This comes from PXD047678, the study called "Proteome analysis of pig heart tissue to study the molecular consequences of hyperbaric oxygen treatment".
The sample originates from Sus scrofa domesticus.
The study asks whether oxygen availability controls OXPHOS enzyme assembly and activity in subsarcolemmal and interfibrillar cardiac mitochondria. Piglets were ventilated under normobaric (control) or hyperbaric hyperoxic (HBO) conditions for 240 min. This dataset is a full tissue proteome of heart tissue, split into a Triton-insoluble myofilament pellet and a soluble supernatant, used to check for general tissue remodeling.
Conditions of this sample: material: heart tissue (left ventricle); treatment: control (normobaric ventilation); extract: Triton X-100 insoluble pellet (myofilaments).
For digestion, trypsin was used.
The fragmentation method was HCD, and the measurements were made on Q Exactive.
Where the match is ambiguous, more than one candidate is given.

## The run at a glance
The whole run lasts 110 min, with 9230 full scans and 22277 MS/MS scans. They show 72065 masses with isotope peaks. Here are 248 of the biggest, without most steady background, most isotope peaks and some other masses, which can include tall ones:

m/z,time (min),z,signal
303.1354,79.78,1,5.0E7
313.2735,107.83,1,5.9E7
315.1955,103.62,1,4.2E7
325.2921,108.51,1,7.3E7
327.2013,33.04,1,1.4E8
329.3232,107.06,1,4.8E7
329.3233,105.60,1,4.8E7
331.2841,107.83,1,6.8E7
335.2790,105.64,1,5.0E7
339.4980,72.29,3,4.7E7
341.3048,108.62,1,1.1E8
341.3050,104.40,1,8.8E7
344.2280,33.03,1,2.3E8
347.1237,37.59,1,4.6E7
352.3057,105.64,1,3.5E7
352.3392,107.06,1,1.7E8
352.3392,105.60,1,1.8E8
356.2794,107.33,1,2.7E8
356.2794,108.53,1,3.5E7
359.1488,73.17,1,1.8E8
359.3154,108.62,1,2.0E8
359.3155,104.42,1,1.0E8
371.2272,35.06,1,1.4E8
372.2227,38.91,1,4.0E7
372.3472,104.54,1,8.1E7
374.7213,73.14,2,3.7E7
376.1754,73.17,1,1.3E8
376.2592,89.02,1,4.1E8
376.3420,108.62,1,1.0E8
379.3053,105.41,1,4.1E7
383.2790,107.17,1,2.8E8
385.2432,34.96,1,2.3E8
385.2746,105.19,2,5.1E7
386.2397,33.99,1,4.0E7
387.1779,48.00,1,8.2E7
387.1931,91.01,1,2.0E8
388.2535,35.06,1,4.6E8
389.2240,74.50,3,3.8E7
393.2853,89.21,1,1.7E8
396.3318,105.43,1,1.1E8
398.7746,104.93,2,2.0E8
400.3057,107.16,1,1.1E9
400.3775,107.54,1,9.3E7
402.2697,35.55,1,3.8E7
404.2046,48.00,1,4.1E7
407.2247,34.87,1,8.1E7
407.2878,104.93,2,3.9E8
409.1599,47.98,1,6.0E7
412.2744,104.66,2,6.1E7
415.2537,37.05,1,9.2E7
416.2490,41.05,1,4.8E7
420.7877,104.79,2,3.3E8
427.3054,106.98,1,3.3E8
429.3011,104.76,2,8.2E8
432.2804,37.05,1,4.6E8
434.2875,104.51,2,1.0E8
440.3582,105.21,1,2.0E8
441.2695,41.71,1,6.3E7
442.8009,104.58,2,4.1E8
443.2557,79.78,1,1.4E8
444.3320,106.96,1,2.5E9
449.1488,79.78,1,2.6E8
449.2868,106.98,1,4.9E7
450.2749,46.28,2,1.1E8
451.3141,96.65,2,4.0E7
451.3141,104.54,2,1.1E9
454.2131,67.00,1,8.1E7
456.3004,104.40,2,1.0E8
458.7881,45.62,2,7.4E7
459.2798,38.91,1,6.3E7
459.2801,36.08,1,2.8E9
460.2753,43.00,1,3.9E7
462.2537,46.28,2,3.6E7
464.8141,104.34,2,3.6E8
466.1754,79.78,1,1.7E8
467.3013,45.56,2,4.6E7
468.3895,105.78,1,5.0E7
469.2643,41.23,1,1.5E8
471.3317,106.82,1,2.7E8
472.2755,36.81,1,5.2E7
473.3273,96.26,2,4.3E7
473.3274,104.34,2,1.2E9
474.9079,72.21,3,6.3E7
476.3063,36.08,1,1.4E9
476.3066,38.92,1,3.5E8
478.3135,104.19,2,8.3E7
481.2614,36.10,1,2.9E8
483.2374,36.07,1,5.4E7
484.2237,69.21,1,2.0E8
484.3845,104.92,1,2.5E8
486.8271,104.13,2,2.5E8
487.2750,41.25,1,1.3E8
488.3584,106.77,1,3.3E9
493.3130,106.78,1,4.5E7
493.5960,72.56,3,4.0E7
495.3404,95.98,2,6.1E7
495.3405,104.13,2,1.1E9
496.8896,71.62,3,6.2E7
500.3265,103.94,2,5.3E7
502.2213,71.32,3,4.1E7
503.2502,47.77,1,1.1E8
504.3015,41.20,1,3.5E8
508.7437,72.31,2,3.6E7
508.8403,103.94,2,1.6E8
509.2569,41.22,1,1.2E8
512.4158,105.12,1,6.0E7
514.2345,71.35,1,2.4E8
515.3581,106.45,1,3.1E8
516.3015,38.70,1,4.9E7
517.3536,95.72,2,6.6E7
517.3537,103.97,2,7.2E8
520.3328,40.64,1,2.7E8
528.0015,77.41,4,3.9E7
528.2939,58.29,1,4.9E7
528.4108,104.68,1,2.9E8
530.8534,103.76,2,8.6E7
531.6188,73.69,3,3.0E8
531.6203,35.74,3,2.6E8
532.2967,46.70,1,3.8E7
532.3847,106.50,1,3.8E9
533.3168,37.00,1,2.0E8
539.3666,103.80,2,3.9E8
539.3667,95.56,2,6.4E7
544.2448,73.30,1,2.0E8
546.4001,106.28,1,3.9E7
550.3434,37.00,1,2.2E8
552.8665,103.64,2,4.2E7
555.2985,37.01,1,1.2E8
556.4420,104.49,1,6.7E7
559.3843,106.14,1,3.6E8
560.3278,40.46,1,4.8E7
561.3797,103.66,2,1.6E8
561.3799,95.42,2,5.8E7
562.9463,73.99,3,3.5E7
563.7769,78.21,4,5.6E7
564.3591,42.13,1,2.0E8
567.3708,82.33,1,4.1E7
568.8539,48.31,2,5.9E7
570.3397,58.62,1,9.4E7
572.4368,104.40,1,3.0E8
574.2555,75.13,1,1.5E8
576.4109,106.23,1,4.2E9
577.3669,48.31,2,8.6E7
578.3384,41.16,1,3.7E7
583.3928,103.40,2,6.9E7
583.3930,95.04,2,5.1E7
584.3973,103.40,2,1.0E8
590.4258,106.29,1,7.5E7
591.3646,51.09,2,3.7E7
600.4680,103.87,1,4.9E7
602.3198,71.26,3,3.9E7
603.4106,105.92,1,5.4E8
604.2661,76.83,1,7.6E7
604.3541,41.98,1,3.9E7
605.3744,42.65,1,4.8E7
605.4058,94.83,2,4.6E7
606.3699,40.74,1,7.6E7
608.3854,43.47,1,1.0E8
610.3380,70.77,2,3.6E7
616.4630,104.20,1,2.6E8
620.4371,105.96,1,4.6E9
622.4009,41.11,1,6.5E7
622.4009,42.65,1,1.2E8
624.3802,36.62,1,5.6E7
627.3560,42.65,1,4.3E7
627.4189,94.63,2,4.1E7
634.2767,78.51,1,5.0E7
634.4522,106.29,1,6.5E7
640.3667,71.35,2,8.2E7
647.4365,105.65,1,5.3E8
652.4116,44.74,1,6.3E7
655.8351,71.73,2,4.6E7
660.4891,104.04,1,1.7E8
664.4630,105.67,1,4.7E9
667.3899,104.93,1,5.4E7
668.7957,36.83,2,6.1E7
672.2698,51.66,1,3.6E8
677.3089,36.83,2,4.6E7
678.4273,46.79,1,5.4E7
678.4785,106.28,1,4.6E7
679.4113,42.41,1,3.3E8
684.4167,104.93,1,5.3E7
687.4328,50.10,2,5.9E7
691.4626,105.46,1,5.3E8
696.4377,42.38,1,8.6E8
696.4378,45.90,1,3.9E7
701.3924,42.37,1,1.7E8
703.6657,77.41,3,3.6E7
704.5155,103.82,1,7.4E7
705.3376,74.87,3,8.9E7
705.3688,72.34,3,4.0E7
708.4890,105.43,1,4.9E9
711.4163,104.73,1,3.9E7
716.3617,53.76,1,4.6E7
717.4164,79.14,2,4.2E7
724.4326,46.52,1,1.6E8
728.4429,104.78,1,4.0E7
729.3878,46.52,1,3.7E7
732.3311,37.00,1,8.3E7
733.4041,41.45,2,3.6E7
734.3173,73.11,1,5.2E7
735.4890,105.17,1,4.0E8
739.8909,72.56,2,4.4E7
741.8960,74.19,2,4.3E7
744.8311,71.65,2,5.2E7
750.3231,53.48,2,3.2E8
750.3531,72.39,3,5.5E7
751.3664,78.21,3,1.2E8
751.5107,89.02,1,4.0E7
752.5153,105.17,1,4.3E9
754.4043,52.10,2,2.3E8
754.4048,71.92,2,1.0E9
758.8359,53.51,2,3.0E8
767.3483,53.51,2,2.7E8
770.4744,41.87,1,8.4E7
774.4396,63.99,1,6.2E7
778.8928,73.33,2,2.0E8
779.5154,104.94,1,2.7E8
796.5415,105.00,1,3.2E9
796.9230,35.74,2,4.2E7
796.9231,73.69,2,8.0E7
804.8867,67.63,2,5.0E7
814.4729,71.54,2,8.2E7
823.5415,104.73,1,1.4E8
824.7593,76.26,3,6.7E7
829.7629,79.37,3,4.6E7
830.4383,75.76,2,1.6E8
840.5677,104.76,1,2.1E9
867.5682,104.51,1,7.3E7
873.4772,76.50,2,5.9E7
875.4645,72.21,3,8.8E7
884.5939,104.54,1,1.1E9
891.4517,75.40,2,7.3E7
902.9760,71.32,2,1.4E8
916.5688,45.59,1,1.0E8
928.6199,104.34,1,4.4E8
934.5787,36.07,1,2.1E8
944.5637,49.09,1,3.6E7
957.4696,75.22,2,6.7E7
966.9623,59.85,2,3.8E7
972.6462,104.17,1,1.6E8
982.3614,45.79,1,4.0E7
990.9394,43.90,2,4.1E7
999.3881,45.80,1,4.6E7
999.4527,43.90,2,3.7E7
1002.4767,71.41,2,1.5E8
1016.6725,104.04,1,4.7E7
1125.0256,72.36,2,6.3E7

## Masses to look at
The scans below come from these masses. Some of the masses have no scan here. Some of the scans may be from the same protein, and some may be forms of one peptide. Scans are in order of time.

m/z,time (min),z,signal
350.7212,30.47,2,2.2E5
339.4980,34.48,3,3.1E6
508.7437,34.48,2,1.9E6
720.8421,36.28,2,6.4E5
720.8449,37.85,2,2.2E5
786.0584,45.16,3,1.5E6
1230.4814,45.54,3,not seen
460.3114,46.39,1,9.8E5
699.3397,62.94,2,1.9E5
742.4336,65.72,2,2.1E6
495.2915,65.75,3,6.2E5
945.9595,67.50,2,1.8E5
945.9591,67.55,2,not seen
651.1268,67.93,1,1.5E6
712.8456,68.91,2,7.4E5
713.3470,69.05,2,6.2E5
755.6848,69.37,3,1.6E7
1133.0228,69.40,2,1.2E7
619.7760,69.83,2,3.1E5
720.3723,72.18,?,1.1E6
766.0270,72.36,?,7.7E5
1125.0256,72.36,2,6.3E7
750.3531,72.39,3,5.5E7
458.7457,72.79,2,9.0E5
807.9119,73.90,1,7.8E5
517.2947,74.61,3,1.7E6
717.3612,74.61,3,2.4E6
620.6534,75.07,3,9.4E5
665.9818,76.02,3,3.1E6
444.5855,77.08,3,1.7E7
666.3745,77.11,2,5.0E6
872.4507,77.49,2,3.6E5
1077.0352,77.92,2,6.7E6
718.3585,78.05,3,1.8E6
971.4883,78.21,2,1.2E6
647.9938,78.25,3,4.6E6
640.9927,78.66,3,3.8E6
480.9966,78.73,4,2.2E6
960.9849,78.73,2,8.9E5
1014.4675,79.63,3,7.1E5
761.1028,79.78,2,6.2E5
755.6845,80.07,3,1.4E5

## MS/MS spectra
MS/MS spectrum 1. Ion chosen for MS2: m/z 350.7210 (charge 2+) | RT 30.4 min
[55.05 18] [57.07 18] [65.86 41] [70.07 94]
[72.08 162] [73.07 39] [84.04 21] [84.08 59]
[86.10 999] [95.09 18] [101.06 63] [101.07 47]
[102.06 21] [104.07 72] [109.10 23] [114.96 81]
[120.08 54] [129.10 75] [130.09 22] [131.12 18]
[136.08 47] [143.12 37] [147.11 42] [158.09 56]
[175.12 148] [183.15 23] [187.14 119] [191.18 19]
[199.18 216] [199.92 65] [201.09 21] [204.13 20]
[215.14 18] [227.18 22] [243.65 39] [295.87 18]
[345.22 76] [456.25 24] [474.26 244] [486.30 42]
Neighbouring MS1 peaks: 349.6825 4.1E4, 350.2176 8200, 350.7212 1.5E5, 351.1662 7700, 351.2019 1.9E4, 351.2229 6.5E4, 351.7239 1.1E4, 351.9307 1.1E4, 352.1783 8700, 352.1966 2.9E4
Peak labels:
ion	m/z
y(1)	147.11
y(2)	204.13
y(5)	474.26
b(2)	227.18
y(1)-H2O	129.10
y(1)-NH3	130.09
a(2)	199.18
imm(V)	72.08
imm(K-NH3)	84.08
imm(L/I)	86.10
Leading candidate: IINVGGK 0.80

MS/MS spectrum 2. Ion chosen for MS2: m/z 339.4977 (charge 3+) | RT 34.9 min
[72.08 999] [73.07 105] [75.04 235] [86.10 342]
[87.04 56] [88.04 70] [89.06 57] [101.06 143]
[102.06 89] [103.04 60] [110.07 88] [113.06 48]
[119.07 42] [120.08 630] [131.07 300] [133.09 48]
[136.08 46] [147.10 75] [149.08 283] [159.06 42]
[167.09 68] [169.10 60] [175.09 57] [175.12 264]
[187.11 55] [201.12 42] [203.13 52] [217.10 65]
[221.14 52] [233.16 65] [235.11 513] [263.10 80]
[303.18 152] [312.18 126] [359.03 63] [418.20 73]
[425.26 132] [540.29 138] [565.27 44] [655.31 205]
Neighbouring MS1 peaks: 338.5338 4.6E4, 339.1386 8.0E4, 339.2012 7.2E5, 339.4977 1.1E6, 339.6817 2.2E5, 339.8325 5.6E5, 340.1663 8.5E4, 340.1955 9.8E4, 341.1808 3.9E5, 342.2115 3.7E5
Peak labels:
ion	m/z
y(1)	175.12
y(2)	312.18
y(3)	425.26
y(4)	540.29
y(5)	655.31
a(2)	187.11
internal-DF-CO	235.11
internal-DF	263.10
imm(V)	72.08
imm(L/I)	86.10
imm(D)	88.04
imm(H)	110.07
imm(F)	120.08
Leading candidate: VDFDDIHR 0.99

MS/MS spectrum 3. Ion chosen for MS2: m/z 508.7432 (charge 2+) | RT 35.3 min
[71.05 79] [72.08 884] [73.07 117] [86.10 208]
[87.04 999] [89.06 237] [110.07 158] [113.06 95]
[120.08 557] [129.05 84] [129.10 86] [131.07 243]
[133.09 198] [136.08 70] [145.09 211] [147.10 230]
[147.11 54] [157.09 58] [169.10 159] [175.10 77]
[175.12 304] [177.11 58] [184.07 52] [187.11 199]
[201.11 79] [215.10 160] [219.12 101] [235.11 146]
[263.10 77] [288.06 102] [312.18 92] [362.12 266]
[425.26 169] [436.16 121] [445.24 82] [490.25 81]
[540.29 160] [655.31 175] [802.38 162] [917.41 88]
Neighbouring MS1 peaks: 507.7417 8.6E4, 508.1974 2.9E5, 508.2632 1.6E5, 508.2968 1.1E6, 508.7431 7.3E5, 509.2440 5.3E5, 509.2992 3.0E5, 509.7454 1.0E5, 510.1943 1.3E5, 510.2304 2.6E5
The same neutral mass as scan 2, in a different charge state and at about the same time. Shared peaks include that scan's y(1), y(2), y(3), y(4) and y(5).
Peak labels:
ion	m/z
y(1)	175.12
y(2)	312.18
y(3)	425.26
y(4)	540.29
y(5)	655.31
y(6)	802.38
y(7)	917.41
b(2)	215.10
a(2)	187.11
internal-DF-CO	235.11
internal-DF	263.10
imm(V)	72.08
imm(L/I)	86.10
imm(H)	110.07
imm(F)	120.08
Leading candidate: VDFDDIHR 0.99

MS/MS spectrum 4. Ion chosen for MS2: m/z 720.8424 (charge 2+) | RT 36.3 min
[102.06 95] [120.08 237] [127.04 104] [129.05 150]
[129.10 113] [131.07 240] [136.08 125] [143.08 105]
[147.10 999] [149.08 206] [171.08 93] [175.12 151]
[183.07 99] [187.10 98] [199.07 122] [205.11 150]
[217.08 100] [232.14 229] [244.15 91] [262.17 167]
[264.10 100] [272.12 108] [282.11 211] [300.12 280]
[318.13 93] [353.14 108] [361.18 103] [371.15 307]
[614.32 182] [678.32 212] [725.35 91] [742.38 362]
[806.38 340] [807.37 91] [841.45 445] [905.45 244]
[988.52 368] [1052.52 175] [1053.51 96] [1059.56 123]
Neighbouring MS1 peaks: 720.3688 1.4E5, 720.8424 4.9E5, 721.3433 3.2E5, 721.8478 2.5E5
Peak labels:
ion	m/z
y(1)	175.12
y(2)	232.14
y(3)	361.18
y(6)	678.32
y(7)	806.38
y(8)	905.45
y(9)	1052.52
b(2)	217.08
b(3)	318.13
y(6)-CH4SO	614.32
y(7)-CH4SO	742.38
y(8)-CH4SO	841.45
y(9)-CH4SO	988.52
y(10)-CH4SO	1059.56
b(2)-H2O	199.07
b(3)-H2O	300.12
b(4)-H2O	371.15
a(1)	102.06
imm(F)	120.08
Leading candidate: ESTAFVQAM(ox)VEGR 0.99

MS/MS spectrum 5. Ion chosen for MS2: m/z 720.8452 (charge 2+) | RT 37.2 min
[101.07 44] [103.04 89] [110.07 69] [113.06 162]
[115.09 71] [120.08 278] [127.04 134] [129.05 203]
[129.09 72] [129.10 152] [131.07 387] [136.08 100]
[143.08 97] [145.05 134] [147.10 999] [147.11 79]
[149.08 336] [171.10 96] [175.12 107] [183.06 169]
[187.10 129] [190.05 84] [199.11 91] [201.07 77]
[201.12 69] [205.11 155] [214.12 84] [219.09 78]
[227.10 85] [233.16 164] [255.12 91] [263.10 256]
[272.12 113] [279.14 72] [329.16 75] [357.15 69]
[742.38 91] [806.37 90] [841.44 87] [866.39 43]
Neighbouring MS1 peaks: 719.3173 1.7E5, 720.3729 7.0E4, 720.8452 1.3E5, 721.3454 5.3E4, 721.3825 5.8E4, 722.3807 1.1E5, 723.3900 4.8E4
Peak labels:
ion	m/z
y(1)	175.12
y(7)	806.37
y(7)-CH4SO	742.38
imm(Q)	101.07
imm(F)	120.08
Leading candidate: ESTAFVQAM(ox)VEGR 0.60

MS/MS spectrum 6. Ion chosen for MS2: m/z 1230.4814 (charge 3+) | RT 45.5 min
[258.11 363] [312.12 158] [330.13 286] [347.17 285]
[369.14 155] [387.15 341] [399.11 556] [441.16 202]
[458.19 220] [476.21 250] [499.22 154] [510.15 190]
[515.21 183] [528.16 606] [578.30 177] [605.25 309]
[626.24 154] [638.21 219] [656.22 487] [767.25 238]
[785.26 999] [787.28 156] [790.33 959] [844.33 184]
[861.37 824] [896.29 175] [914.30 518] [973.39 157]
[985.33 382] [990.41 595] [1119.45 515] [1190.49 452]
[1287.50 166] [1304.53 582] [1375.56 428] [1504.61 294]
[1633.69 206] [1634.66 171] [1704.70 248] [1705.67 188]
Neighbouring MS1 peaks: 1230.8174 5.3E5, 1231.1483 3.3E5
Peak labels:
ion	m/z
y(3)	347.17
y(4)	476.21
y(5)	605.25
y(7)	790.33
y(8)	861.37
y(9)	990.41
y(10)	1119.45
y(11)	1190.49
y(12)	1304.53
y(13)	1375.56
y(14)	1504.61
y(16)	1704.70
b(4)	399.11
b(5)	528.16
b(6)	656.22
b(7)	785.26
b(8)	914.30
b(9)	985.33
y(7)-NH3++	387.15
y(8)-NH3	844.33
y(9)-NH3	973.39
y(12)-NH3	1287.50
b(5)-H2O	510.15
b(6)-H2O	638.21
b(7)-H2O	767.25
b(8)-H2O	896.29
internal-EQ	258.11
internal-EEA-H2O	312.12
internal-EEA	330.13
internal-QEEA	458.19
Leading candidate: (pyro)-QDGDEQEEAVEEEAGGEAEAEEANAEEAGQEEDGR 0.99

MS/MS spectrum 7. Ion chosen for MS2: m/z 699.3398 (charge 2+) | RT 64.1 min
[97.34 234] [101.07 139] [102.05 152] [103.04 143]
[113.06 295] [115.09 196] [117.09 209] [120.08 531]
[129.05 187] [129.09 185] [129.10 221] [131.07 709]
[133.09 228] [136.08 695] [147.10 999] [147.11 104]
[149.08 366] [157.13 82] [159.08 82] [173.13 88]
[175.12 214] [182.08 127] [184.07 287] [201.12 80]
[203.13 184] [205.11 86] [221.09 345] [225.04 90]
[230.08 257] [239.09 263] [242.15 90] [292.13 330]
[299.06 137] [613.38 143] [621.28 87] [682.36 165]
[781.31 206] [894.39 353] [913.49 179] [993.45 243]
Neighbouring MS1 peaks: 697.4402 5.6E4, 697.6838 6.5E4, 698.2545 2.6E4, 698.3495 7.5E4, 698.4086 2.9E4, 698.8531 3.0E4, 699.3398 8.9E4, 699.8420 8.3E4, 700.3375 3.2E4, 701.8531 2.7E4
Peak labels:
ion	m/z
y(1)	175.12
y(5)	621.28
y(6)	781.31
y(7)	894.39
y(8)	993.45
b(2)	221.09
b(3)	292.13
internal-GAL	242.15
imm(E)	102.05
imm(Y)	136.08
Leading candidate: YGALVIC(cam)ETSER 0.99

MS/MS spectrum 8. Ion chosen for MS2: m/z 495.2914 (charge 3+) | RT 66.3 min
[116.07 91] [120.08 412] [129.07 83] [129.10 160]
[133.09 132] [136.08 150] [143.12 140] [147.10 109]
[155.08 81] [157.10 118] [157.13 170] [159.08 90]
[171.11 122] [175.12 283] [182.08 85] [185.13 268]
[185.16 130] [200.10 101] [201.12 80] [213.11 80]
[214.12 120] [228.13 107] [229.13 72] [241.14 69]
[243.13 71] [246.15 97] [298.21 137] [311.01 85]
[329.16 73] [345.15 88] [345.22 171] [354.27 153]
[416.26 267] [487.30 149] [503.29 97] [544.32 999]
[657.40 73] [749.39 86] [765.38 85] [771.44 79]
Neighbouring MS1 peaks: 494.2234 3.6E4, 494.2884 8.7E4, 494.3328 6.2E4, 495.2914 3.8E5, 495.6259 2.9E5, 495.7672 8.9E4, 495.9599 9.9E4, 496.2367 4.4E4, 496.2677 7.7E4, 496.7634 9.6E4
Peak labels:
ion	m/z
y(1)	175.12
y(2)	246.15
y(3)	345.22
y(4)	416.26
y(5)	487.30
y(6)	544.32
y(7)	657.40
y(9)	771.44
b(2)	185.13
b(3)	298.21
y(2)-NH3	229.13
a(2)	157.13
internal-GA	129.07
internal-GI-CO	143.12
internal-TG	159.08
internal-GI	171.11
internal-GAA	200.10
internal-VT	201.12
internal-GGI	228.13
Leading candidate: LALVTGASGGIGAAVAR 0.99

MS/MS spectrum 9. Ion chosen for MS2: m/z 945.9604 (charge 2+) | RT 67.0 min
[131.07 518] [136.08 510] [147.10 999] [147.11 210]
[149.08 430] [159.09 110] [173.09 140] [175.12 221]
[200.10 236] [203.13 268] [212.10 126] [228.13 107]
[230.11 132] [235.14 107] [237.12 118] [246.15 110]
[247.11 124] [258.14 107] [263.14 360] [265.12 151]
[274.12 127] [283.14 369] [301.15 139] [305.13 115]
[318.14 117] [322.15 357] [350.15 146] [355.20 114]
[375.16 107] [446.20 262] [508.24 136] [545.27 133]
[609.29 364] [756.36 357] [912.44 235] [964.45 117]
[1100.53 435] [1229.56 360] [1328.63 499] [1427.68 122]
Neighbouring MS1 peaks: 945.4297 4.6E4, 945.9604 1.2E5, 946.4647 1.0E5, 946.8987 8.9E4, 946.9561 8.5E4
Peak labels:
ion	m/z
y(1)	147.11
y(4)	508.24
y(5)	609.29
y(6)	756.36
y(8)	912.44
y(10)	1100.53
y(11)	1229.56
y(12)	1328.63
b(3)	200.10
b(4)	301.15
y(2)-H2O	258.14
b(4)-H2O	283.14
b(5)-H2O	446.20
b(6)-H2O	545.27
internal-AT	173.09
internal-GAT-H2O	212.10
internal-GAT	230.11
internal-YV-CO	235.14
internal-TY-CO	237.12
internal-TY-H2O	247.11
internal-YV	263.14
internal-TY	265.12
imm(Y)	136.08
Leading candidate: AGATYVVESTGVFTTMEK 0.99

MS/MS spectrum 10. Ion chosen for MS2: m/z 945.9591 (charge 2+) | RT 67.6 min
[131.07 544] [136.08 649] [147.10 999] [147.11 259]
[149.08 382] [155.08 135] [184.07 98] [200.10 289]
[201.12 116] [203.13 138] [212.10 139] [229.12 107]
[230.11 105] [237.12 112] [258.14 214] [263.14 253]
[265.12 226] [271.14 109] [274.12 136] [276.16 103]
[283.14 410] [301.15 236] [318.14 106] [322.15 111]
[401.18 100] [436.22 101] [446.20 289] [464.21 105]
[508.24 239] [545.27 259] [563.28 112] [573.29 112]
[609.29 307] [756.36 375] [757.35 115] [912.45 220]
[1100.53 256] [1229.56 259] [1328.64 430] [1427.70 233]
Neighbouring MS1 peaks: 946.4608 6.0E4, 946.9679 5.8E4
The same precursor as scan 9. The peaks in common include that scan's y(1), y(4), y(5), y(6), y(8), y(10), y(11) and y(12).
Peak labels:
ion	m/z
y(1)	147.11
y(2)	276.16
y(4)	508.24
y(5)	609.29
y(6)	756.36
y(8)	912.45
y(10)	1100.53
y(11)	1229.56
y(12)	1328.64
y(13)	1427.70
b(3)	200.10
b(4)	301.15
b(5)	464.21
b(6)	563.28
y(2)-H2O	258.14
b(4)-H2O	283.14
b(5)-H2O	446.20
b(6)-H2O	545.27
a(5)	436.22
internal-VE-CO	201.12
internal-GAT-H2O	212.10
internal-VE	229.12
internal-GAT	230.11
internal-TY-CO	237.12
internal-YV	263.14
internal-TY	265.12
imm(Y)	136.08
Leading candidate: AGATYVVESTGVFTTMEK 0.99

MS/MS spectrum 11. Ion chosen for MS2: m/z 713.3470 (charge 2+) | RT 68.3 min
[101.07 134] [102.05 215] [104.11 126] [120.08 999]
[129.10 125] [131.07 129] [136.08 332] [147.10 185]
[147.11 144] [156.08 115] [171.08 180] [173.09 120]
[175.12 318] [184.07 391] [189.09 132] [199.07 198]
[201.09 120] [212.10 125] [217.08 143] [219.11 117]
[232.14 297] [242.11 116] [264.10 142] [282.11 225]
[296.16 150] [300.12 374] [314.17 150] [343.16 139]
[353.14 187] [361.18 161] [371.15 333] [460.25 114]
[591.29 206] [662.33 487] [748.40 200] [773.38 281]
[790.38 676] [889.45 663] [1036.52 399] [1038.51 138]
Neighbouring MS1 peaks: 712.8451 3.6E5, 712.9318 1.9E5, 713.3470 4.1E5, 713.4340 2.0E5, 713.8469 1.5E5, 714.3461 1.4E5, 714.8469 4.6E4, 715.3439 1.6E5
Peak labels:
ion	m/z
y(1)	175.12
y(2)	232.14
y(3)	361.18
y(4)	460.25
y(5)	591.29
y(6)	662.33
y(7)	790.38
y(8)	889.45
y(9)	1036.52
b(2)	217.08
b(2)-H2O	199.07
b(3)-H2O	300.12
b(4)-H2O	371.15
a(1)	102.05
a(2)	189.09
internal-TA	173.09
internal-AF	219.11
imm(Q)	101.07
imm(F)	120.08
Leading candidate: ESTAFVQAMVEGR as its M+1 isotope 0.99

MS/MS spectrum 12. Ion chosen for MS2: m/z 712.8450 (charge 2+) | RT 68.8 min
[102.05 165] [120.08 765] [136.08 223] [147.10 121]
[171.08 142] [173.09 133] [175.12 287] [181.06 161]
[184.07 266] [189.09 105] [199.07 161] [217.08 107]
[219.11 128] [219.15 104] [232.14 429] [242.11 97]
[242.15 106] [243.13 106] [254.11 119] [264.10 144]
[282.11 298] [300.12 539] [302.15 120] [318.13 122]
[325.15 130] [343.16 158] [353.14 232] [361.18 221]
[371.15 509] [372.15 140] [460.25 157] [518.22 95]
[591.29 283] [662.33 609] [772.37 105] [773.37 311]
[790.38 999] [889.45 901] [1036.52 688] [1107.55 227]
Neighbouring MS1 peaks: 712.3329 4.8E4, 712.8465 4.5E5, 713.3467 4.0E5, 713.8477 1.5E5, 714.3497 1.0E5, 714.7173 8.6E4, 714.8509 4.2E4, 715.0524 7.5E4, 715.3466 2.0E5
Compared with scan 4, this peptide measures about 15.99 Da lighter. Shared peaks include that scan's b(2), b(3), y(1), y(2) and y(3). Moved by the same mass: that scan's y(6) to 662.33, y(7) to 790.38, y(8) to 889.45, y(9) to 1036.52.
Peak labels:
ion	m/z
y(1)	175.12
y(2)	232.14
y(3)	361.18
y(4)	460.25
y(5)	591.29
y(6)	662.33
y(7)	790.38
y(8)	889.45
y(9)	1036.52
y(10)	1107.55
b(2)	217.08
b(3)	318.13
y(7)-H2O	772.37
b(2)-H2O	199.07
b(3)-H2O	300.12
b(4)-H2O	371.15
b(5)-H2O	518.22
a(1)	102.05
a(2)	189.09
internal-TA	173.09
internal-AF	219.11
internal-AMV	302.15
imm(F)	120.08
Leading candidate: ESTAFVQAMVEGR 0.99

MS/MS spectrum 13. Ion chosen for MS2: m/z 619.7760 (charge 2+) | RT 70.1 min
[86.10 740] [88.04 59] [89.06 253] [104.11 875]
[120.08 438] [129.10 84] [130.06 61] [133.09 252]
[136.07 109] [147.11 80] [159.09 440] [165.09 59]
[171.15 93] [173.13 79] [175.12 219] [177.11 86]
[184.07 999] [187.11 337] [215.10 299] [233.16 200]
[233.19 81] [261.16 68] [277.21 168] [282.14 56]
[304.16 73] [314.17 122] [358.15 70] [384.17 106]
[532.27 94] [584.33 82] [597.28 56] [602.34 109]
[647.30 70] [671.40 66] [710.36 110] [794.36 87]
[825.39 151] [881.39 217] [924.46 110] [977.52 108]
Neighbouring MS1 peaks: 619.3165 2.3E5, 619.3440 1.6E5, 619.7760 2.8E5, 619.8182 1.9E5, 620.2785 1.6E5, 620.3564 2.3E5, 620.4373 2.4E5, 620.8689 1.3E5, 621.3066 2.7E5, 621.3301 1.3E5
Peak labels:
ion	m/z
y(1)	175.12
y(2)	304.16
y(4)	532.27
y(5)	647.30
y(6)	794.36
y(7)	881.39
b(3)	358.15
imm(D)	88.04
imm(F)	120.08
imm(W)	159.09
Leading candidate: NGWSFDVEER 0.99
Likely interfering peptide: DVVVDLVC(cam)YR [z=2] - b(2) 215.10, b(3) 314.17, y(4) 597.28, y(5) 710.36, y(6) 825.39, y(7) 924.46

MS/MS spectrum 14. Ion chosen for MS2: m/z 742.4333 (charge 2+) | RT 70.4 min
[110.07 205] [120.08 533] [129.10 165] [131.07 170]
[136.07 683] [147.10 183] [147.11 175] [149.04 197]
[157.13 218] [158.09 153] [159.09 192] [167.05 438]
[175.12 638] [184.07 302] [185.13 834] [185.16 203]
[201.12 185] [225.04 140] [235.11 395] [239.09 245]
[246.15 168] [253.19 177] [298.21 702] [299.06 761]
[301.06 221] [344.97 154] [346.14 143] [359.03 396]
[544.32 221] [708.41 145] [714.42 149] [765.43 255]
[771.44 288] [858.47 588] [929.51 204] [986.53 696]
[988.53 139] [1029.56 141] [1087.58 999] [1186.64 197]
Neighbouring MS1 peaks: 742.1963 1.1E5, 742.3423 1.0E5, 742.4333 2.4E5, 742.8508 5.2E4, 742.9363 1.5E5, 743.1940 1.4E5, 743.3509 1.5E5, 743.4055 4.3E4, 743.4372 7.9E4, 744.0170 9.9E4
Same neutral mass as scan 8, at another charge, but 4 min later. The peaks in common include that scan's b(2), b(3), y(1), y(2), y(6) and y(9).
Peak labels:
ion	m/z
y(1)	175.12
y(2)	246.15
y(6)	544.32
y(8)	714.42
y(9)	771.44
y(10)	858.47
y(11)	929.51
y(12)	986.53
y(13)	1087.58
y(14)	1186.64
b(2)	185.13
b(3)	298.21
y(1)-NH3	158.09
a(2)	157.13
internal-VT	201.12
Leading candidate: LALVTGASGGIGAAVAR 0.99

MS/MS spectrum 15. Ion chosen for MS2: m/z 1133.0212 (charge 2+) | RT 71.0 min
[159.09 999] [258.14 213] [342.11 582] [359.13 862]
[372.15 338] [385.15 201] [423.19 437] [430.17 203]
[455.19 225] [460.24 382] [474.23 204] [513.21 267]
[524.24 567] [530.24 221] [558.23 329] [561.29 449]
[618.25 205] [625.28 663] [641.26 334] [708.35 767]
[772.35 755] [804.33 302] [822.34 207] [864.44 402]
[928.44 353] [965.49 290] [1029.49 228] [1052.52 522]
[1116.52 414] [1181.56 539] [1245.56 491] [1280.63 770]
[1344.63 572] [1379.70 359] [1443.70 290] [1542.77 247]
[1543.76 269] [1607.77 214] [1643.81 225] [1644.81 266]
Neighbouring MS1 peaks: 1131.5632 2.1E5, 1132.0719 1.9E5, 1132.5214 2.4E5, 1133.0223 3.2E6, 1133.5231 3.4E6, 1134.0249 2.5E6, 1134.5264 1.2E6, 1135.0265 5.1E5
Peak labels:
ion	m/z
y(3)	423.19
y(4)	524.24
y(5)	625.28
y(6)	772.35
y(8)	928.44
y(9)	1029.49
y(10)	1116.52
y(11)	1245.56
y(12)	1344.63
y(13)	1443.70
b(3)	359.13
b(4)	430.17
b(6)	558.23
b(8)	822.34
y(2)-H2O	258.14
y(4)-CH4SO	460.24
y(6)-CH4SO	708.35
y(8)-CH4SO	864.44
y(9)-CH4SO	965.49
y(10)-CH4SO	1052.52
y(11)-CH4SO	1181.56
y(12)-CH4SO	1280.63
y(13)-CH4SO	1379.70
y(14)-CH4SO	1542.77
y(15)-CH4SO	1643.81
b(7)-H2O	641.26
b(8)-H2O	804.33
a(6)	530.24
imm(W)	159.09
y(14)-CH4SO M+1	1543.76
y(15)-CH4SO M+1	1644.81
Leading candidate: WGDAGATYVVESTGVFTTM(ox)EK 0.99

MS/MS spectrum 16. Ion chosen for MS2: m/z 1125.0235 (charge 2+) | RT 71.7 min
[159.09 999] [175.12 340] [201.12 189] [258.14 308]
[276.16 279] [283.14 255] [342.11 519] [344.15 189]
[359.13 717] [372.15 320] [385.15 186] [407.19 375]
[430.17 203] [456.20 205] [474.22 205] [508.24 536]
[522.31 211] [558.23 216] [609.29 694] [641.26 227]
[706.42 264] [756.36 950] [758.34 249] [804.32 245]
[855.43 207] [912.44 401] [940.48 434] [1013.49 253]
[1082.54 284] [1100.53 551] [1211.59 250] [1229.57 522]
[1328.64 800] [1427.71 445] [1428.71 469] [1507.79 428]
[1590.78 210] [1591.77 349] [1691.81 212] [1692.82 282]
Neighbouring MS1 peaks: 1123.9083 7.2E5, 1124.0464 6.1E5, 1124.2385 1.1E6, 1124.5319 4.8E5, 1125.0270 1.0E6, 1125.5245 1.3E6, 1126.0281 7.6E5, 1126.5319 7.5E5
Against scan 15, this peptide measures about 16.00 Da lighter. Shared peaks include that scan's b(3), b(4) and b(6). Shifted by that mass: that scan's y(3) to 407.19, y(4) to 508.24, y(5) to 609.29, y(6) to 756.36, y(8) to 912.44.
Peak labels:
ion	m/z
y(2)	276.16
y(3)	407.19
y(4)	508.24
y(5)	609.29
y(6)	756.36
y(7)	855.43
y(8)	912.44
y(9)	1013.49
y(10)	1100.53
y(11)	1229.57
y(12)	1328.64
y(13)	1427.71
y(14)	1590.78
y(15)	1691.81
b(3)	359.13
b(4)	430.17
b(6)	558.23
y(2)-H2O	258.14
b(7)-H2O	641.26
b(8)-H2O	804.32
imm(W)	159.09
y(13) M+1	1428.71
y(14) M+1	1591.77
y(15) M+1	1692.82
Leading candidate: WGDAGATYVVESTGVFTTMEK 0.99

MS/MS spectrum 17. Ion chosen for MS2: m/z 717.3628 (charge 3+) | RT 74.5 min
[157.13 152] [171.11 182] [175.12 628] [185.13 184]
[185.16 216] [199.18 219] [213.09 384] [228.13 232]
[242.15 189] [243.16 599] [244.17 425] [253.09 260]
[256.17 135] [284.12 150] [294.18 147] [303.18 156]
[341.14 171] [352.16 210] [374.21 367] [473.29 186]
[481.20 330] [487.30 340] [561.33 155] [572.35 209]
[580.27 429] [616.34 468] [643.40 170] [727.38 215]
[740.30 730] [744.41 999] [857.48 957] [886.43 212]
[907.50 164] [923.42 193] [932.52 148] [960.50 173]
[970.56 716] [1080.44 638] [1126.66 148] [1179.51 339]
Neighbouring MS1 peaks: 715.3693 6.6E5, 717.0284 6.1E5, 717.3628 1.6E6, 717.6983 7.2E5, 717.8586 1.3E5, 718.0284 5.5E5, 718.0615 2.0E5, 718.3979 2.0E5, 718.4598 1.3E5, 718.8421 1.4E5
Peak labels:
ion	m/z
y(1)	175.12
y(2)	303.18
y(3)	374.21
y(4)	487.30
y(5)	616.34
y(7)	857.48
y(8)	970.56
y(10)	1126.66
b(2)	253.09
b(3)	352.16
b(4)	481.20
b(5)	580.27
b(6)	740.30
b(10)	1080.44
b(11)	1179.51
internal-LA-CO	157.13
internal-LA	185.13
internal-PD	213.09
internal-AGV	228.13
internal-IQ	242.15
internal-PDA	284.12
internal-PDAG	341.14
Leading candidate: DHVEVC(cam)PDAGVIIQELAQR as its M+1 isotope 0.99

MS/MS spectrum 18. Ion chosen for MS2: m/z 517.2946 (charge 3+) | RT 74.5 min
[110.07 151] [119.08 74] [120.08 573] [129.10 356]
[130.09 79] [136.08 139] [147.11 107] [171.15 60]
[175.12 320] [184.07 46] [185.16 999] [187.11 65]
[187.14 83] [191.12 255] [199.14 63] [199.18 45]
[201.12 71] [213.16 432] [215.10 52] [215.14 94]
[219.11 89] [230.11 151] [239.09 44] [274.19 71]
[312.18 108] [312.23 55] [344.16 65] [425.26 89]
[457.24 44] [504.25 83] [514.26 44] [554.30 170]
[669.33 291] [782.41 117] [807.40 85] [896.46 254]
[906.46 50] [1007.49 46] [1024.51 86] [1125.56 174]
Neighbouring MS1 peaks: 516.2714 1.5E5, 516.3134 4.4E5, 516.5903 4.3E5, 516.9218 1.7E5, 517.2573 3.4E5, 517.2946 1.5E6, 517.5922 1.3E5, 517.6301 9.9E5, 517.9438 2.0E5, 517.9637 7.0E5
Peak labels:
ion	m/z
y(1)	175.12
y(2)	312.18
y(3)	425.26
y(4)	554.30
y(5)	669.33
y(6)	782.41
y(7)	896.46
y(8)	1024.51
y(9)	1125.56
b(2)	213.16
b(3)	312.23
y(8)-NH3	1007.49
y(8)-NH3++	504.25
a(2)	185.16
internal-VV-CO	171.15
internal-IT-CO	187.14
internal-VV	199.14
internal-IT	215.14
internal-TQ	230.11
internal-TQN	344.16
internal-ITQN	457.24
imm(H)	110.07
Leading candidate: LVVITQNIDELHR 0.99

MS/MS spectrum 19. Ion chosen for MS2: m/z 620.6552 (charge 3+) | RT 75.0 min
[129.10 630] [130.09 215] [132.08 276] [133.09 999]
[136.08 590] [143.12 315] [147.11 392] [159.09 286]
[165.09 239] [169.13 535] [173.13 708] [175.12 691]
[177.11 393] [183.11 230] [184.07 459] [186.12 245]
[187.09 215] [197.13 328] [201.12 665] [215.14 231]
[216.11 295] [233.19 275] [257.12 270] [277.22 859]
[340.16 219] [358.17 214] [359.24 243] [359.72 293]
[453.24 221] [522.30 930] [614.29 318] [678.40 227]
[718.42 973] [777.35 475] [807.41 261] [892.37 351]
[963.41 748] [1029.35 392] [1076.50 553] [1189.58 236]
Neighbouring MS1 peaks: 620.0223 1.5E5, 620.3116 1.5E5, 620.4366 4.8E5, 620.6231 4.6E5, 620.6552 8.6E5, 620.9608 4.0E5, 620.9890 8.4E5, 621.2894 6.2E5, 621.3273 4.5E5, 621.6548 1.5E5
Peak labels:
ion	m/z
y(1)	147.11
y(6)	614.29
y(7)	777.35
y(8)	892.37
y(9)	963.41
y(10)	1076.50
y(11)	1189.58
b(2)	201.12
y(1)-H2O	129.10
y(1)-NH3	130.09
b(2)-H2O	183.11
a(2)	173.13
internal-GGAA	257.12
imm(Y)	136.08
Leading candidate: ISLTGGAALIADYGHDGTK 0.90

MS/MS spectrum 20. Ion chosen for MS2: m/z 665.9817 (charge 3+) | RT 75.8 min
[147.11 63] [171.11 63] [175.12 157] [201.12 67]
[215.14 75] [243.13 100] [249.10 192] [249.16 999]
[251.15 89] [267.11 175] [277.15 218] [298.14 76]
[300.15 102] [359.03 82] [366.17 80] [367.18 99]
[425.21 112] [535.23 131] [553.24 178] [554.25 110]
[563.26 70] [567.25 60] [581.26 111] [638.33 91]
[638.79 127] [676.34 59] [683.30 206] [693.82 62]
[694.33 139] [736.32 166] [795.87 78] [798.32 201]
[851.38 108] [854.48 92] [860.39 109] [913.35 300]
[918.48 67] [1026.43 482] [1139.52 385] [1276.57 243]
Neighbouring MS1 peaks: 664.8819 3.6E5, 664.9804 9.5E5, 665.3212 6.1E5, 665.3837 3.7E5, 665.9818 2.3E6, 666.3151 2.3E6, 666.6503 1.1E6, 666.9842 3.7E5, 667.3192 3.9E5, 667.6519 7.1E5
Peak labels:
ion	m/z
y(1)	175.12
y(3)	425.21
y(4)	554.25
y(5)	683.30
y(6)	798.32
y(7)	913.35
y(8)	1026.43
y(9)	1139.52
y(10)	1276.57
y(10)++	638.79
y(13)++	795.87
y(14)++	860.39
b(2)	277.15
y(11)-H2O++	693.82
y(14)-H2O++	851.38
a(2)	249.16
internal-LE-CO	215.14
internal-LE	243.13
internal-HL	251.15
Leading candidate: YLESVQHLLDDEEYSR 0.99

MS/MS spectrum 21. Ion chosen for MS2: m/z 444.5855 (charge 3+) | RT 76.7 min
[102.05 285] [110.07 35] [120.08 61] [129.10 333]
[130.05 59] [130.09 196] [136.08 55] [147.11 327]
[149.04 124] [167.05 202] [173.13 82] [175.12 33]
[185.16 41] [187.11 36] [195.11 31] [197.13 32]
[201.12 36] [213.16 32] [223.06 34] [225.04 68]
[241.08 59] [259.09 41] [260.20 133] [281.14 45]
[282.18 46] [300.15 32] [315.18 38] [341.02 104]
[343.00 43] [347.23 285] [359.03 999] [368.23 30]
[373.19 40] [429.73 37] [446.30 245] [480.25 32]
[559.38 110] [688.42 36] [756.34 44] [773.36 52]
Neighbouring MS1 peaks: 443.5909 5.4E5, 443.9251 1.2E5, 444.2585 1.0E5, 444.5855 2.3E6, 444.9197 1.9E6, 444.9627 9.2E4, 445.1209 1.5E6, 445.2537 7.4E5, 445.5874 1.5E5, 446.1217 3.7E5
Peak labels:
ion	m/z
y(1)	147.11
y(2)	260.20
y(3)	347.23
y(4)	446.30
y(5)	559.38
y(6)	688.42
b(2)++	129.10
b(6)	773.36
y(1)-NH3	130.09
b(3)-H2O	368.23
b(6)-NH3	756.34
imm(E)	102.05
Leading candidate: KKEEEELVSLK 0.99

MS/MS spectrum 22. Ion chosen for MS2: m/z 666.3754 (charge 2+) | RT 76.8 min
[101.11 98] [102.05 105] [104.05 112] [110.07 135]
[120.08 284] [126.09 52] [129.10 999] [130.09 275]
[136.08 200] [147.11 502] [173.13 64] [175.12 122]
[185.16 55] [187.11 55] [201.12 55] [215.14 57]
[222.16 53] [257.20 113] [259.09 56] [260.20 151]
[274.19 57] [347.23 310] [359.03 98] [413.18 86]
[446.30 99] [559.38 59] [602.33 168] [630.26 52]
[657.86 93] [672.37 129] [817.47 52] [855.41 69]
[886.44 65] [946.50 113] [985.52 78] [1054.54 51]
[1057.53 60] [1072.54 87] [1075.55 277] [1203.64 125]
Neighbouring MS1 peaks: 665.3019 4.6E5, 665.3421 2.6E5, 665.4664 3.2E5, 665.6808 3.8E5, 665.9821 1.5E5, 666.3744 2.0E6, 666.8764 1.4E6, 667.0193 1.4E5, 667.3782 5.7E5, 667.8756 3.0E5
The same neutral mass as scan 21, in a different charge state and at about the same time. Recurring here: scan 21's y(1), y(2), y(3), y(4) and y(5).
Peak labels:
ion	m/z
y(1)	147.11
y(2)	260.20
y(3)	347.23
y(4)	446.30
y(5)	559.38
y(7)	817.47
y(8)	946.50
y(9)	1075.55
y(10)	1203.64
y(10)++	602.33
b(2)	257.20
b(7)	886.44
b(8)	985.52
b(9)	1072.54
y(1)-H2O	129.10
y(1)-NH3	130.09
y(9)-H2O	1057.53
b(9)-H2O	1054.54
a(1)	101.11
precursor-NH3++	657.86
internal-SL-CO	173.13
internal-VS	187.11
internal-SL	201.12
internal-EE	259.09
imm(E)	102.05
Leading candidate: KKEEEELVSLK 0.99

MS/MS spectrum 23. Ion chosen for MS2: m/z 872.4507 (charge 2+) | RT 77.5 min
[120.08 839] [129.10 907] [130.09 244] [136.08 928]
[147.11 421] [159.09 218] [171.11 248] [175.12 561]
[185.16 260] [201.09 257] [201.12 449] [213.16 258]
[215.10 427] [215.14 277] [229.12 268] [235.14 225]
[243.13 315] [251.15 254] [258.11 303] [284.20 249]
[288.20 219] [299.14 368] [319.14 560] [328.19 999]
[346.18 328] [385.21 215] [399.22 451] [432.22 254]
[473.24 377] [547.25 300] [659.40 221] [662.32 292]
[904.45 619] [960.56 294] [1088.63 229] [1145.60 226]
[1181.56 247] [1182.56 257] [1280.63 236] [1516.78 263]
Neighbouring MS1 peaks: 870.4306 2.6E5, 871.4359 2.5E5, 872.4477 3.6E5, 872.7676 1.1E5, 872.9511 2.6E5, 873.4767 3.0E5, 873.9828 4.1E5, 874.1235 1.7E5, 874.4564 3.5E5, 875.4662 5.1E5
Peak labels:
ion	m/z
y(2)	319.14
y(3)	432.22
y(4)	547.25
y(7)	904.45
b(2)	215.10
b(3)	328.19
internal-IVA	284.20
internal-DIVA	399.22
internal-DPFI	473.24
imm(F)	120.08
imm(Y)	136.08
Leading candidate: VDIVAINDPFIDLHY 0.90

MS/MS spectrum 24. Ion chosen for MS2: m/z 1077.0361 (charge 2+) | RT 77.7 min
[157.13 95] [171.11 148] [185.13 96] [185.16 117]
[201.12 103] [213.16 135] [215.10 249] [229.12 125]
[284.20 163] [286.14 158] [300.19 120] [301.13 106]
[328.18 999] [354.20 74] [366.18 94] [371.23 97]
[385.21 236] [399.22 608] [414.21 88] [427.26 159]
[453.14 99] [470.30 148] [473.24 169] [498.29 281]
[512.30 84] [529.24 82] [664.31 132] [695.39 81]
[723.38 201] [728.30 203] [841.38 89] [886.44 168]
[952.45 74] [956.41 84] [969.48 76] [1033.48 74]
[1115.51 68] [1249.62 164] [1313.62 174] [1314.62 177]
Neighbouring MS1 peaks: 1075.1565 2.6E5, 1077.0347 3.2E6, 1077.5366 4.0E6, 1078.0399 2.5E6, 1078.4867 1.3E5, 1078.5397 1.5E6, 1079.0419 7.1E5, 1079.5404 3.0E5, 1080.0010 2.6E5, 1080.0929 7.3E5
Against scan 23, this peptide measures about 409.17 Da heavier. Recurring here: that scan's b(2) and b(3). Shifted by that mass: scan 23's y(2) to 728.30 (y(5) here), y(3) to 841.38 (y(6) here), y(4) to 956.41 (y(7) here), y(7) to 1313.62 (y(10) here).
Peak labels:
ion	m/z
y(5)	728.30
y(6)	841.38
y(7)	956.41
y(10)	1313.62
b(2)	215.10
b(3)	328.18
b(4)	427.26
b(5)	498.29
y(5)-CH4SO	664.31
y(10)-CH4SO	1249.62
a(3)	300.19
a(5)	470.30
internal-IVA	284.20
internal-DIVA	399.22
internal-DPFI	473.24
internal-DLHY	529.24
internal-PFIDLH	723.38
y(10) M+1	1314.62
Leading candidate: VDIVAINDPFIDLHYM(ox)VY 0.90

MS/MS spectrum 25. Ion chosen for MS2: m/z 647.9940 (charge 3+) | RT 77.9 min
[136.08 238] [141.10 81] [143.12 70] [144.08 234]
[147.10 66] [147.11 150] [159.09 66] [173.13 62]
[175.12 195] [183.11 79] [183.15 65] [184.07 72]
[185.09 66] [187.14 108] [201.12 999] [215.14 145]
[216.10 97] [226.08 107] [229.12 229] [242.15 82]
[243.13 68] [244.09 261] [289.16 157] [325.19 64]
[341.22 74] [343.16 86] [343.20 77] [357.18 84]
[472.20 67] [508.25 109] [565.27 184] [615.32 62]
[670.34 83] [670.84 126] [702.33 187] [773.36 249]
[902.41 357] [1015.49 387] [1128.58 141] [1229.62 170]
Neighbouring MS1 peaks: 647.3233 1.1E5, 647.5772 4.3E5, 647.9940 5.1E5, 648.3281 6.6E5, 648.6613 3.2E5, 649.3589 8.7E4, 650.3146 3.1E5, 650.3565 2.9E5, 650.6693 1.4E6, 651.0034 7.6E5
Peak labels:
ion	m/z
y(1)	175.12
y(2)	289.16
y(4)	565.27
y(5)	702.33
y(6)	773.36
y(7)	902.41
y(8)	1015.49
y(8)++	508.25
y(9)	1128.58
y(10)	1229.62
y(10)++	615.32
b(2)	229.12
b(3)	343.16
b(4)	472.20
y(11)-H2O++	670.34
y(11)-NH3++	670.84
a(2)	201.12
internal-TL-CO	187.14
internal-TL	215.14
internal-NE-CO	216.10
internal-NE-H2O	226.08
internal-LQ	242.15
internal-EL	243.13
internal-NE	244.09
internal-LQT-H2O	325.19
internal-LQT	343.20
internal-LNE	357.18
Leading candidate: DLNELQTLIEAHFENR 0.99

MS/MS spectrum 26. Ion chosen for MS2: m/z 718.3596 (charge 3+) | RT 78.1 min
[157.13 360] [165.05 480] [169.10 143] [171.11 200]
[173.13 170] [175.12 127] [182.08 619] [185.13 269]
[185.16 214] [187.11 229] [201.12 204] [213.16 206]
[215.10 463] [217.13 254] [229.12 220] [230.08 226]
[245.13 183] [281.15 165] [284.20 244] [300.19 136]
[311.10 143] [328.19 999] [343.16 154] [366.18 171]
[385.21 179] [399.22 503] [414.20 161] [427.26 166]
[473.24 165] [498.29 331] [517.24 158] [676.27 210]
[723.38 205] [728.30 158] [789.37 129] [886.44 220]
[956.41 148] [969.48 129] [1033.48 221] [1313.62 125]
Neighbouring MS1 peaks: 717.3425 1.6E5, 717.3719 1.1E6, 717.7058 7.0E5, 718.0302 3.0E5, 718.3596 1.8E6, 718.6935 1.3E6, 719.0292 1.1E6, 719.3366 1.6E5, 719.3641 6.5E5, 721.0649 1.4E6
The same neutral mass as scan 24, at another charge and at about the same time. Shared peaks include that scan's b(2), b(3), b(4), b(5), y(5), y(7) and y(10).
Peak labels:
ion	m/z
y(1)	182.08
y(2)	281.15
y(5)	728.30
y(7)	956.41
y(10)	1313.62
b(2)	215.10
b(3)	328.19
b(4)	427.26
b(5)	498.29
a(2)	187.11
a(3)	300.19
internal-IVA	284.20
internal-IND	343.16
internal-DLH	366.18
internal-DIVA	399.22
internal-AIND	414.20
internal-DPFI	473.24
internal-PFIDLH	723.38
Leading candidate: VDIVAINDPFIDLHYM(ox)VY 0.98

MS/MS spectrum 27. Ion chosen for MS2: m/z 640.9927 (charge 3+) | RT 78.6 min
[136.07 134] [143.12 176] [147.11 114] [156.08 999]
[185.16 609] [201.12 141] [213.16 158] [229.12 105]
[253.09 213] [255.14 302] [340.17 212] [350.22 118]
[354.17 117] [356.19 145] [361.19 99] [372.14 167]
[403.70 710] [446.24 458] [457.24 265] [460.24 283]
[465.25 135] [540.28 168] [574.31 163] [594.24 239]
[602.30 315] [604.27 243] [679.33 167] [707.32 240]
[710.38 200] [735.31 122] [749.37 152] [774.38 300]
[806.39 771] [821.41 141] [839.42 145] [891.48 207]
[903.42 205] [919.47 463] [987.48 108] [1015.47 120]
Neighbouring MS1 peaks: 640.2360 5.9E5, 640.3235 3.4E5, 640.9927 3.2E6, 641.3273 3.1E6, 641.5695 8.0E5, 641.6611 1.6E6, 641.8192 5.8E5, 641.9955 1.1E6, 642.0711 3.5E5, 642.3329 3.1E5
Peak labels:
ion	m/z
y(1)	156.08
y(2)	255.14
y(3)	356.19
y(4)	457.24
y(5)	604.27
y(7)	774.38
y(8)	903.42
b(2)	213.16
b(3)	350.22
b(4)	465.25
b(5)	602.30
b(6)	749.37
b(7)	806.39
b(7)++	403.70
b(8)	919.47
b(8)++	460.24
y(5)-CH4SO	540.28
y(7)-CH4SO	710.38
y(8)-CH4SO	839.42
a(2)	185.16
a(5)	574.31
a(8)	891.48
internal-TV	201.12
internal-VE	229.12
internal-HD	253.09
Leading candidate: VIHDHFGIVEGLM(ox)TTVH 0.99

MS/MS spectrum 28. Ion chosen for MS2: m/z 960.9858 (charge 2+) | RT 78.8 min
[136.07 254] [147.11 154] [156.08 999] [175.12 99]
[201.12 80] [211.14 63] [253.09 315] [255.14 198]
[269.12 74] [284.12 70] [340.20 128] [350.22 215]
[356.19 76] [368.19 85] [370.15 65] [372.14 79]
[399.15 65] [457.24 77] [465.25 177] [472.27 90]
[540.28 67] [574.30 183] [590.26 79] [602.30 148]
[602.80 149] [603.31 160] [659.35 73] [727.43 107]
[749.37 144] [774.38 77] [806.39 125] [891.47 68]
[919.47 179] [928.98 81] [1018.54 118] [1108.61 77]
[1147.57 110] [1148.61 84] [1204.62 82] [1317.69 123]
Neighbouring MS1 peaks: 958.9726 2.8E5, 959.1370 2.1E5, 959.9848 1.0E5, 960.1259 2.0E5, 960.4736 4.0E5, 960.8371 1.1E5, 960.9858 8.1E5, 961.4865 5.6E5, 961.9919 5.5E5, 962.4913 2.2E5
The same neutral mass as scan 27, at another charge and at about the same time. The peaks in common include scan 27's b(6), b(7), b(8), y(1), y(2), y(3), y(4) and y(7).
Peak labels:
ion	m/z
y(1)	156.08
y(2)	255.14
y(3)	356.19
y(4)	457.24
y(7)	774.38
b(3)	350.22
b(4)	465.25
b(5)	602.30
b(6)	749.37
b(7)	806.39
b(8)	919.47
b(9)	1018.54
b(10)	1147.57
b(10)++	574.30
b(11)	1204.62
b(11)++	602.80
b(12)	1317.69
b(12)++	659.35
y(5)-CH4SO	540.28
a(8)	891.47
precursor-CH4SO++	928.98
internal-TV	201.12
internal-HD	253.09
b(11)++ M+1	603.31
Leading candidate: VIHDHFGIVEGLM(ox)TTVH 0.99

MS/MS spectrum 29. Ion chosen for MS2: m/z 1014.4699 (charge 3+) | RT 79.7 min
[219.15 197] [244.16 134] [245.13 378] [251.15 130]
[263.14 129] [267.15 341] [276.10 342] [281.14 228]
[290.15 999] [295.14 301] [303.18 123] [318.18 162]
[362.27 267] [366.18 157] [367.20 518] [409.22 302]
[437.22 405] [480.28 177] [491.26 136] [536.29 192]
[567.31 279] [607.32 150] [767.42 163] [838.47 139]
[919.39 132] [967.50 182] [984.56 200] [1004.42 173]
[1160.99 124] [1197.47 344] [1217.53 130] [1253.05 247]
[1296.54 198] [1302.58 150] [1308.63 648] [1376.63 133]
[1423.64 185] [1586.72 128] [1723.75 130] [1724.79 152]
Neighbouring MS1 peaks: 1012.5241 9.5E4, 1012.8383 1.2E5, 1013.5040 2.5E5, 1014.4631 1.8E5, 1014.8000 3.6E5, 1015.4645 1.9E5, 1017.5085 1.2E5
Peak labels:
ion	m/z
y(3)	367.20
y(4)	480.28
y(5)	567.31
y(7)	767.42
y(8)	838.47
y(9)	967.50
y(12)	1308.63
y(13)	1423.64
y(14)	1586.72
y(15)	1723.75
y(20)++	1160.99
y(21)++	1217.53
y(22)++	1253.05
y(23)++	1302.58
b(3)	290.15
b(4)	437.22
b(5)	536.29
b(6)	607.32
a(4)	409.22
internal-FF-CO	267.15
internal-FF	295.14
internal-FVA	318.18
internal-AFF	366.18
Leading candidate: AAFFVALDEESHHYDPEDEASLSLYGK as its M+1 isotope 0.99

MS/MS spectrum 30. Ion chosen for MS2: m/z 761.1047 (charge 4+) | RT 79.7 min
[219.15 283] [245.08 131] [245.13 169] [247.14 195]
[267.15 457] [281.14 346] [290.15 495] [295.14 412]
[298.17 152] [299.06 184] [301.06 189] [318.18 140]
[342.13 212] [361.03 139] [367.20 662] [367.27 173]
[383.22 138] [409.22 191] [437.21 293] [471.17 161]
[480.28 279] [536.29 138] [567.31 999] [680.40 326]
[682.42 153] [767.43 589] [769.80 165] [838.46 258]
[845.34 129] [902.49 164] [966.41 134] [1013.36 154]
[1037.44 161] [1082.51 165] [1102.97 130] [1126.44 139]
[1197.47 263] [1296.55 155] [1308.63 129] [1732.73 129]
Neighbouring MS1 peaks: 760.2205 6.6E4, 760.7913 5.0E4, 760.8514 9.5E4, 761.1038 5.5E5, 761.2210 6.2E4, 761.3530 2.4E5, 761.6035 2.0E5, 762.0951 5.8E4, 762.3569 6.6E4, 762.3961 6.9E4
Peak labels:
ion	m/z
y(3)	367.20
y(4)	480.28
y(5)	567.31
y(6)	680.40
y(7)	767.43
y(8)	838.46
y(12)	1308.63
b(3)	290.15
b(4)	437.21
b(5)	536.29
b(18)++	1037.44
a(4)	409.22
internal-FV-CO	219.15
internal-DE	245.08
internal-FV	247.14
internal-FF-CO	267.15
internal-FF	295.14
internal-FVA	318.18
internal-DPE	342.13
internal-PEDE	471.17
Leading candidate: AAFFVALDEESHHYDPEDEASLSLYGK as its M+1 isotope 0.90

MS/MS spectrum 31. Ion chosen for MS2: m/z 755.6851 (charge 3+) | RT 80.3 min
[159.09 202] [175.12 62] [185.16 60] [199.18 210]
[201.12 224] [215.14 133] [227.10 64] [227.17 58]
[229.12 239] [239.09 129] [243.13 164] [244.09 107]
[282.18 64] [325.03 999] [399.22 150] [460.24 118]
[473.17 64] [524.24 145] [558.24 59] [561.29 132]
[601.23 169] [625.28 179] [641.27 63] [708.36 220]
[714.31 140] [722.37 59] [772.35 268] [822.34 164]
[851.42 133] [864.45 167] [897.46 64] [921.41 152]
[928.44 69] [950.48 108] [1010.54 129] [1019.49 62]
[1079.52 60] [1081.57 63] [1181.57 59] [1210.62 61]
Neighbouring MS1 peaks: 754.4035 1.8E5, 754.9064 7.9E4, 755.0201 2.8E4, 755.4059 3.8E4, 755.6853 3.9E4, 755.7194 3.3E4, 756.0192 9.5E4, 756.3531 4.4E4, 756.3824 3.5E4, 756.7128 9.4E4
Same neutral mass as scan 15, in a different charge state, but 9 min later. Recurring here: that scan's b(6), b(8), y(4), y(5), y(6) and y(8).
Peak labels:
ion	m/z
y(4)	524.24
y(5)	625.28
y(6)	772.35
y(8)	928.44
b(6)	558.24
b(8)	822.34
b(9)	921.41
y(4)-CH4SO	460.24
y(6)-CH4SO	708.36
y(8)-CH4SO	864.45
y(11)-CH4SO	1181.57
b(7)-H2O	641.27
internal-GDA	244.09
imm(W)	159.09
Leading candidate: WGDAGATYVVESTGVFTTM(ox)EK 0.90

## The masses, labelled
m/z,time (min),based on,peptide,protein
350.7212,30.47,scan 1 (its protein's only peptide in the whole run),IINVGGK (uncertain),"RAB4A, if the peptide is right (rests on one peptide)"
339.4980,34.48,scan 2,VDFDDIHR,Tnnt2
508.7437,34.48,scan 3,VDFDDIHR,Tnnt2
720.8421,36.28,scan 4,ESTAFVQAM(ox)VEGR,CPT1B
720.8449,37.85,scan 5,ESTAFVQAM(ox)VEGR (uncertain),"CPT1B, if the peptide is right"
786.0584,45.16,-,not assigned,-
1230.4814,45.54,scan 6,(pyro)-QDGDEQEEAVEEEAGGEAEAEEANAEEAGQEEDGR,Tnnt2
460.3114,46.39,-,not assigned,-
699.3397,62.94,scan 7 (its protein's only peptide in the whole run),YGALVIC(cam)ETSER,TSFM (rests on one peptide)
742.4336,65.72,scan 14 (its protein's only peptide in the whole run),LALVTGASGGIGAAVAR,DHRS11 (rests on one peptide)
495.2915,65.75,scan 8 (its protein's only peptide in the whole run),LALVTGASGGIGAAVAR,DHRS11 (rests on one peptide)
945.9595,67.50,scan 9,AGATYVVESTGVFTTMEK,GAPDH
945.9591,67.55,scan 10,AGATYVVESTGVFTTMEK,GAPDH
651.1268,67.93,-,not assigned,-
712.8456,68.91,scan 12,ESTAFVQAMVEGR,CPT1B
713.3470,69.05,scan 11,ESTAFVQAMVEGR as its M+1 isotope,CPT1B
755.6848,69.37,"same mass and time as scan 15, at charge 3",WGDAGATYVVESTGVFTTM(ox)EK,GAPDH
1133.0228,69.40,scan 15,WGDAGATYVVESTGVFTTM(ox)EK,GAPDH
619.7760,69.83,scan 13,NGWSFDVEER,"NADH dehydrogenase [ubiquinone] iron-sulfur protein 4, mitochondrial (G8IFA6)"
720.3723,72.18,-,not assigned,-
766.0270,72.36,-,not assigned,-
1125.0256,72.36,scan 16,WGDAGATYVVESTGVFTTMEK,GAPDH
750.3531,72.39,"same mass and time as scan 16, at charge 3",WGDAGATYVVESTGVFTTMEK,GAPDH
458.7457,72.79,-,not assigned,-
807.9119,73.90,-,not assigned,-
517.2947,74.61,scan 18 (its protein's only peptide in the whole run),LVVITQNIDELHR,SIRT5 (rests on one peptide)
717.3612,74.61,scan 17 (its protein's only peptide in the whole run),DHVEVC(cam)PDAGVIIQELAQR as its M+1 isotope,Protein arginine methyltransferase NDUFAF7 (A0A481DL46) (rests on one peptide)
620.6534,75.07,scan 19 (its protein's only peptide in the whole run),ISLTGGAALIADYGHDGTK,Protein arginine methyltransferase NDUFAF7 (A0A481DL46) (rests on one peptide)
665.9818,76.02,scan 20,YLESVQHLLDDEEYSR,CPT1B
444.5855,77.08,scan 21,KKEEEELVSLK,Tnnt2
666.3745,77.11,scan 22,KKEEEELVSLK,Tnnt2
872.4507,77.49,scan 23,VDIVAINDPFIDLHY,GAPDH
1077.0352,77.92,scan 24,VDIVAINDPFIDLHYM(ox)VY,GAPDH
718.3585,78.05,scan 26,VDIVAINDPFIDLHYM(ox)VY,GAPDH
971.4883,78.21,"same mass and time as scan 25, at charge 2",DLNELQTLIEAHFENR,Tnnt2
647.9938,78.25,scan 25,DLNELQTLIEAHFENR,Tnnt2
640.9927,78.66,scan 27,VIHDHFGIVEGLM(ox)TTVH,GAPDH
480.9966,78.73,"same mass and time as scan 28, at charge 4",VIHDHFGIVEGLM(ox)TTVH,GAPDH
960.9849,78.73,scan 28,VIHDHFGIVEGLM(ox)TTVH,GAPDH
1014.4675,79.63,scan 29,AAFFVALDEESHHYDPEDEASLSLYGK as its M+1 isotope,CPT1B
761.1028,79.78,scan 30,AAFFVALDEESHHYDPEDEASLSLYGK as its M+1 isotope,CPT1B
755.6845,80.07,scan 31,WGDAGATYVVESTGVFTTM(ox)EK,GAPDH

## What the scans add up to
- Scans 2, 3, 6, 21, 22 and 25: 4 peptides of Troponin T, cardiac muscle (Tnnt2, H8WGD3). These scans cover residues 29-63, 95-102 and 108-134 of its 297 residues.
- Scans 4, 11, 12, 20, 29 and 30: 3 peptides of Carnitine O-palmitoyltransferase 1, muscle isoform (CPT1B, Q8HY46). These scans cover residues 188-203, 415-441 and 611-623 of its 772 residues. Scan 5 may belong here too.
- Scans 9, 10, 15, 16, 23, 24, 26, 27, 28 and 31: 5 peptides of Glyceraldehyde-3-phosphate dehydrogenase (GAPDH, P00355). These scans cover residues 26-43, 85-105 and 161-177 of its 333 residues.
- Scans 17 and 19: 2 peptides of Protein arginine methyltransferase NDUFAF7 (A0A481DL46). These scans cover residues 284-321 of its 455 residues.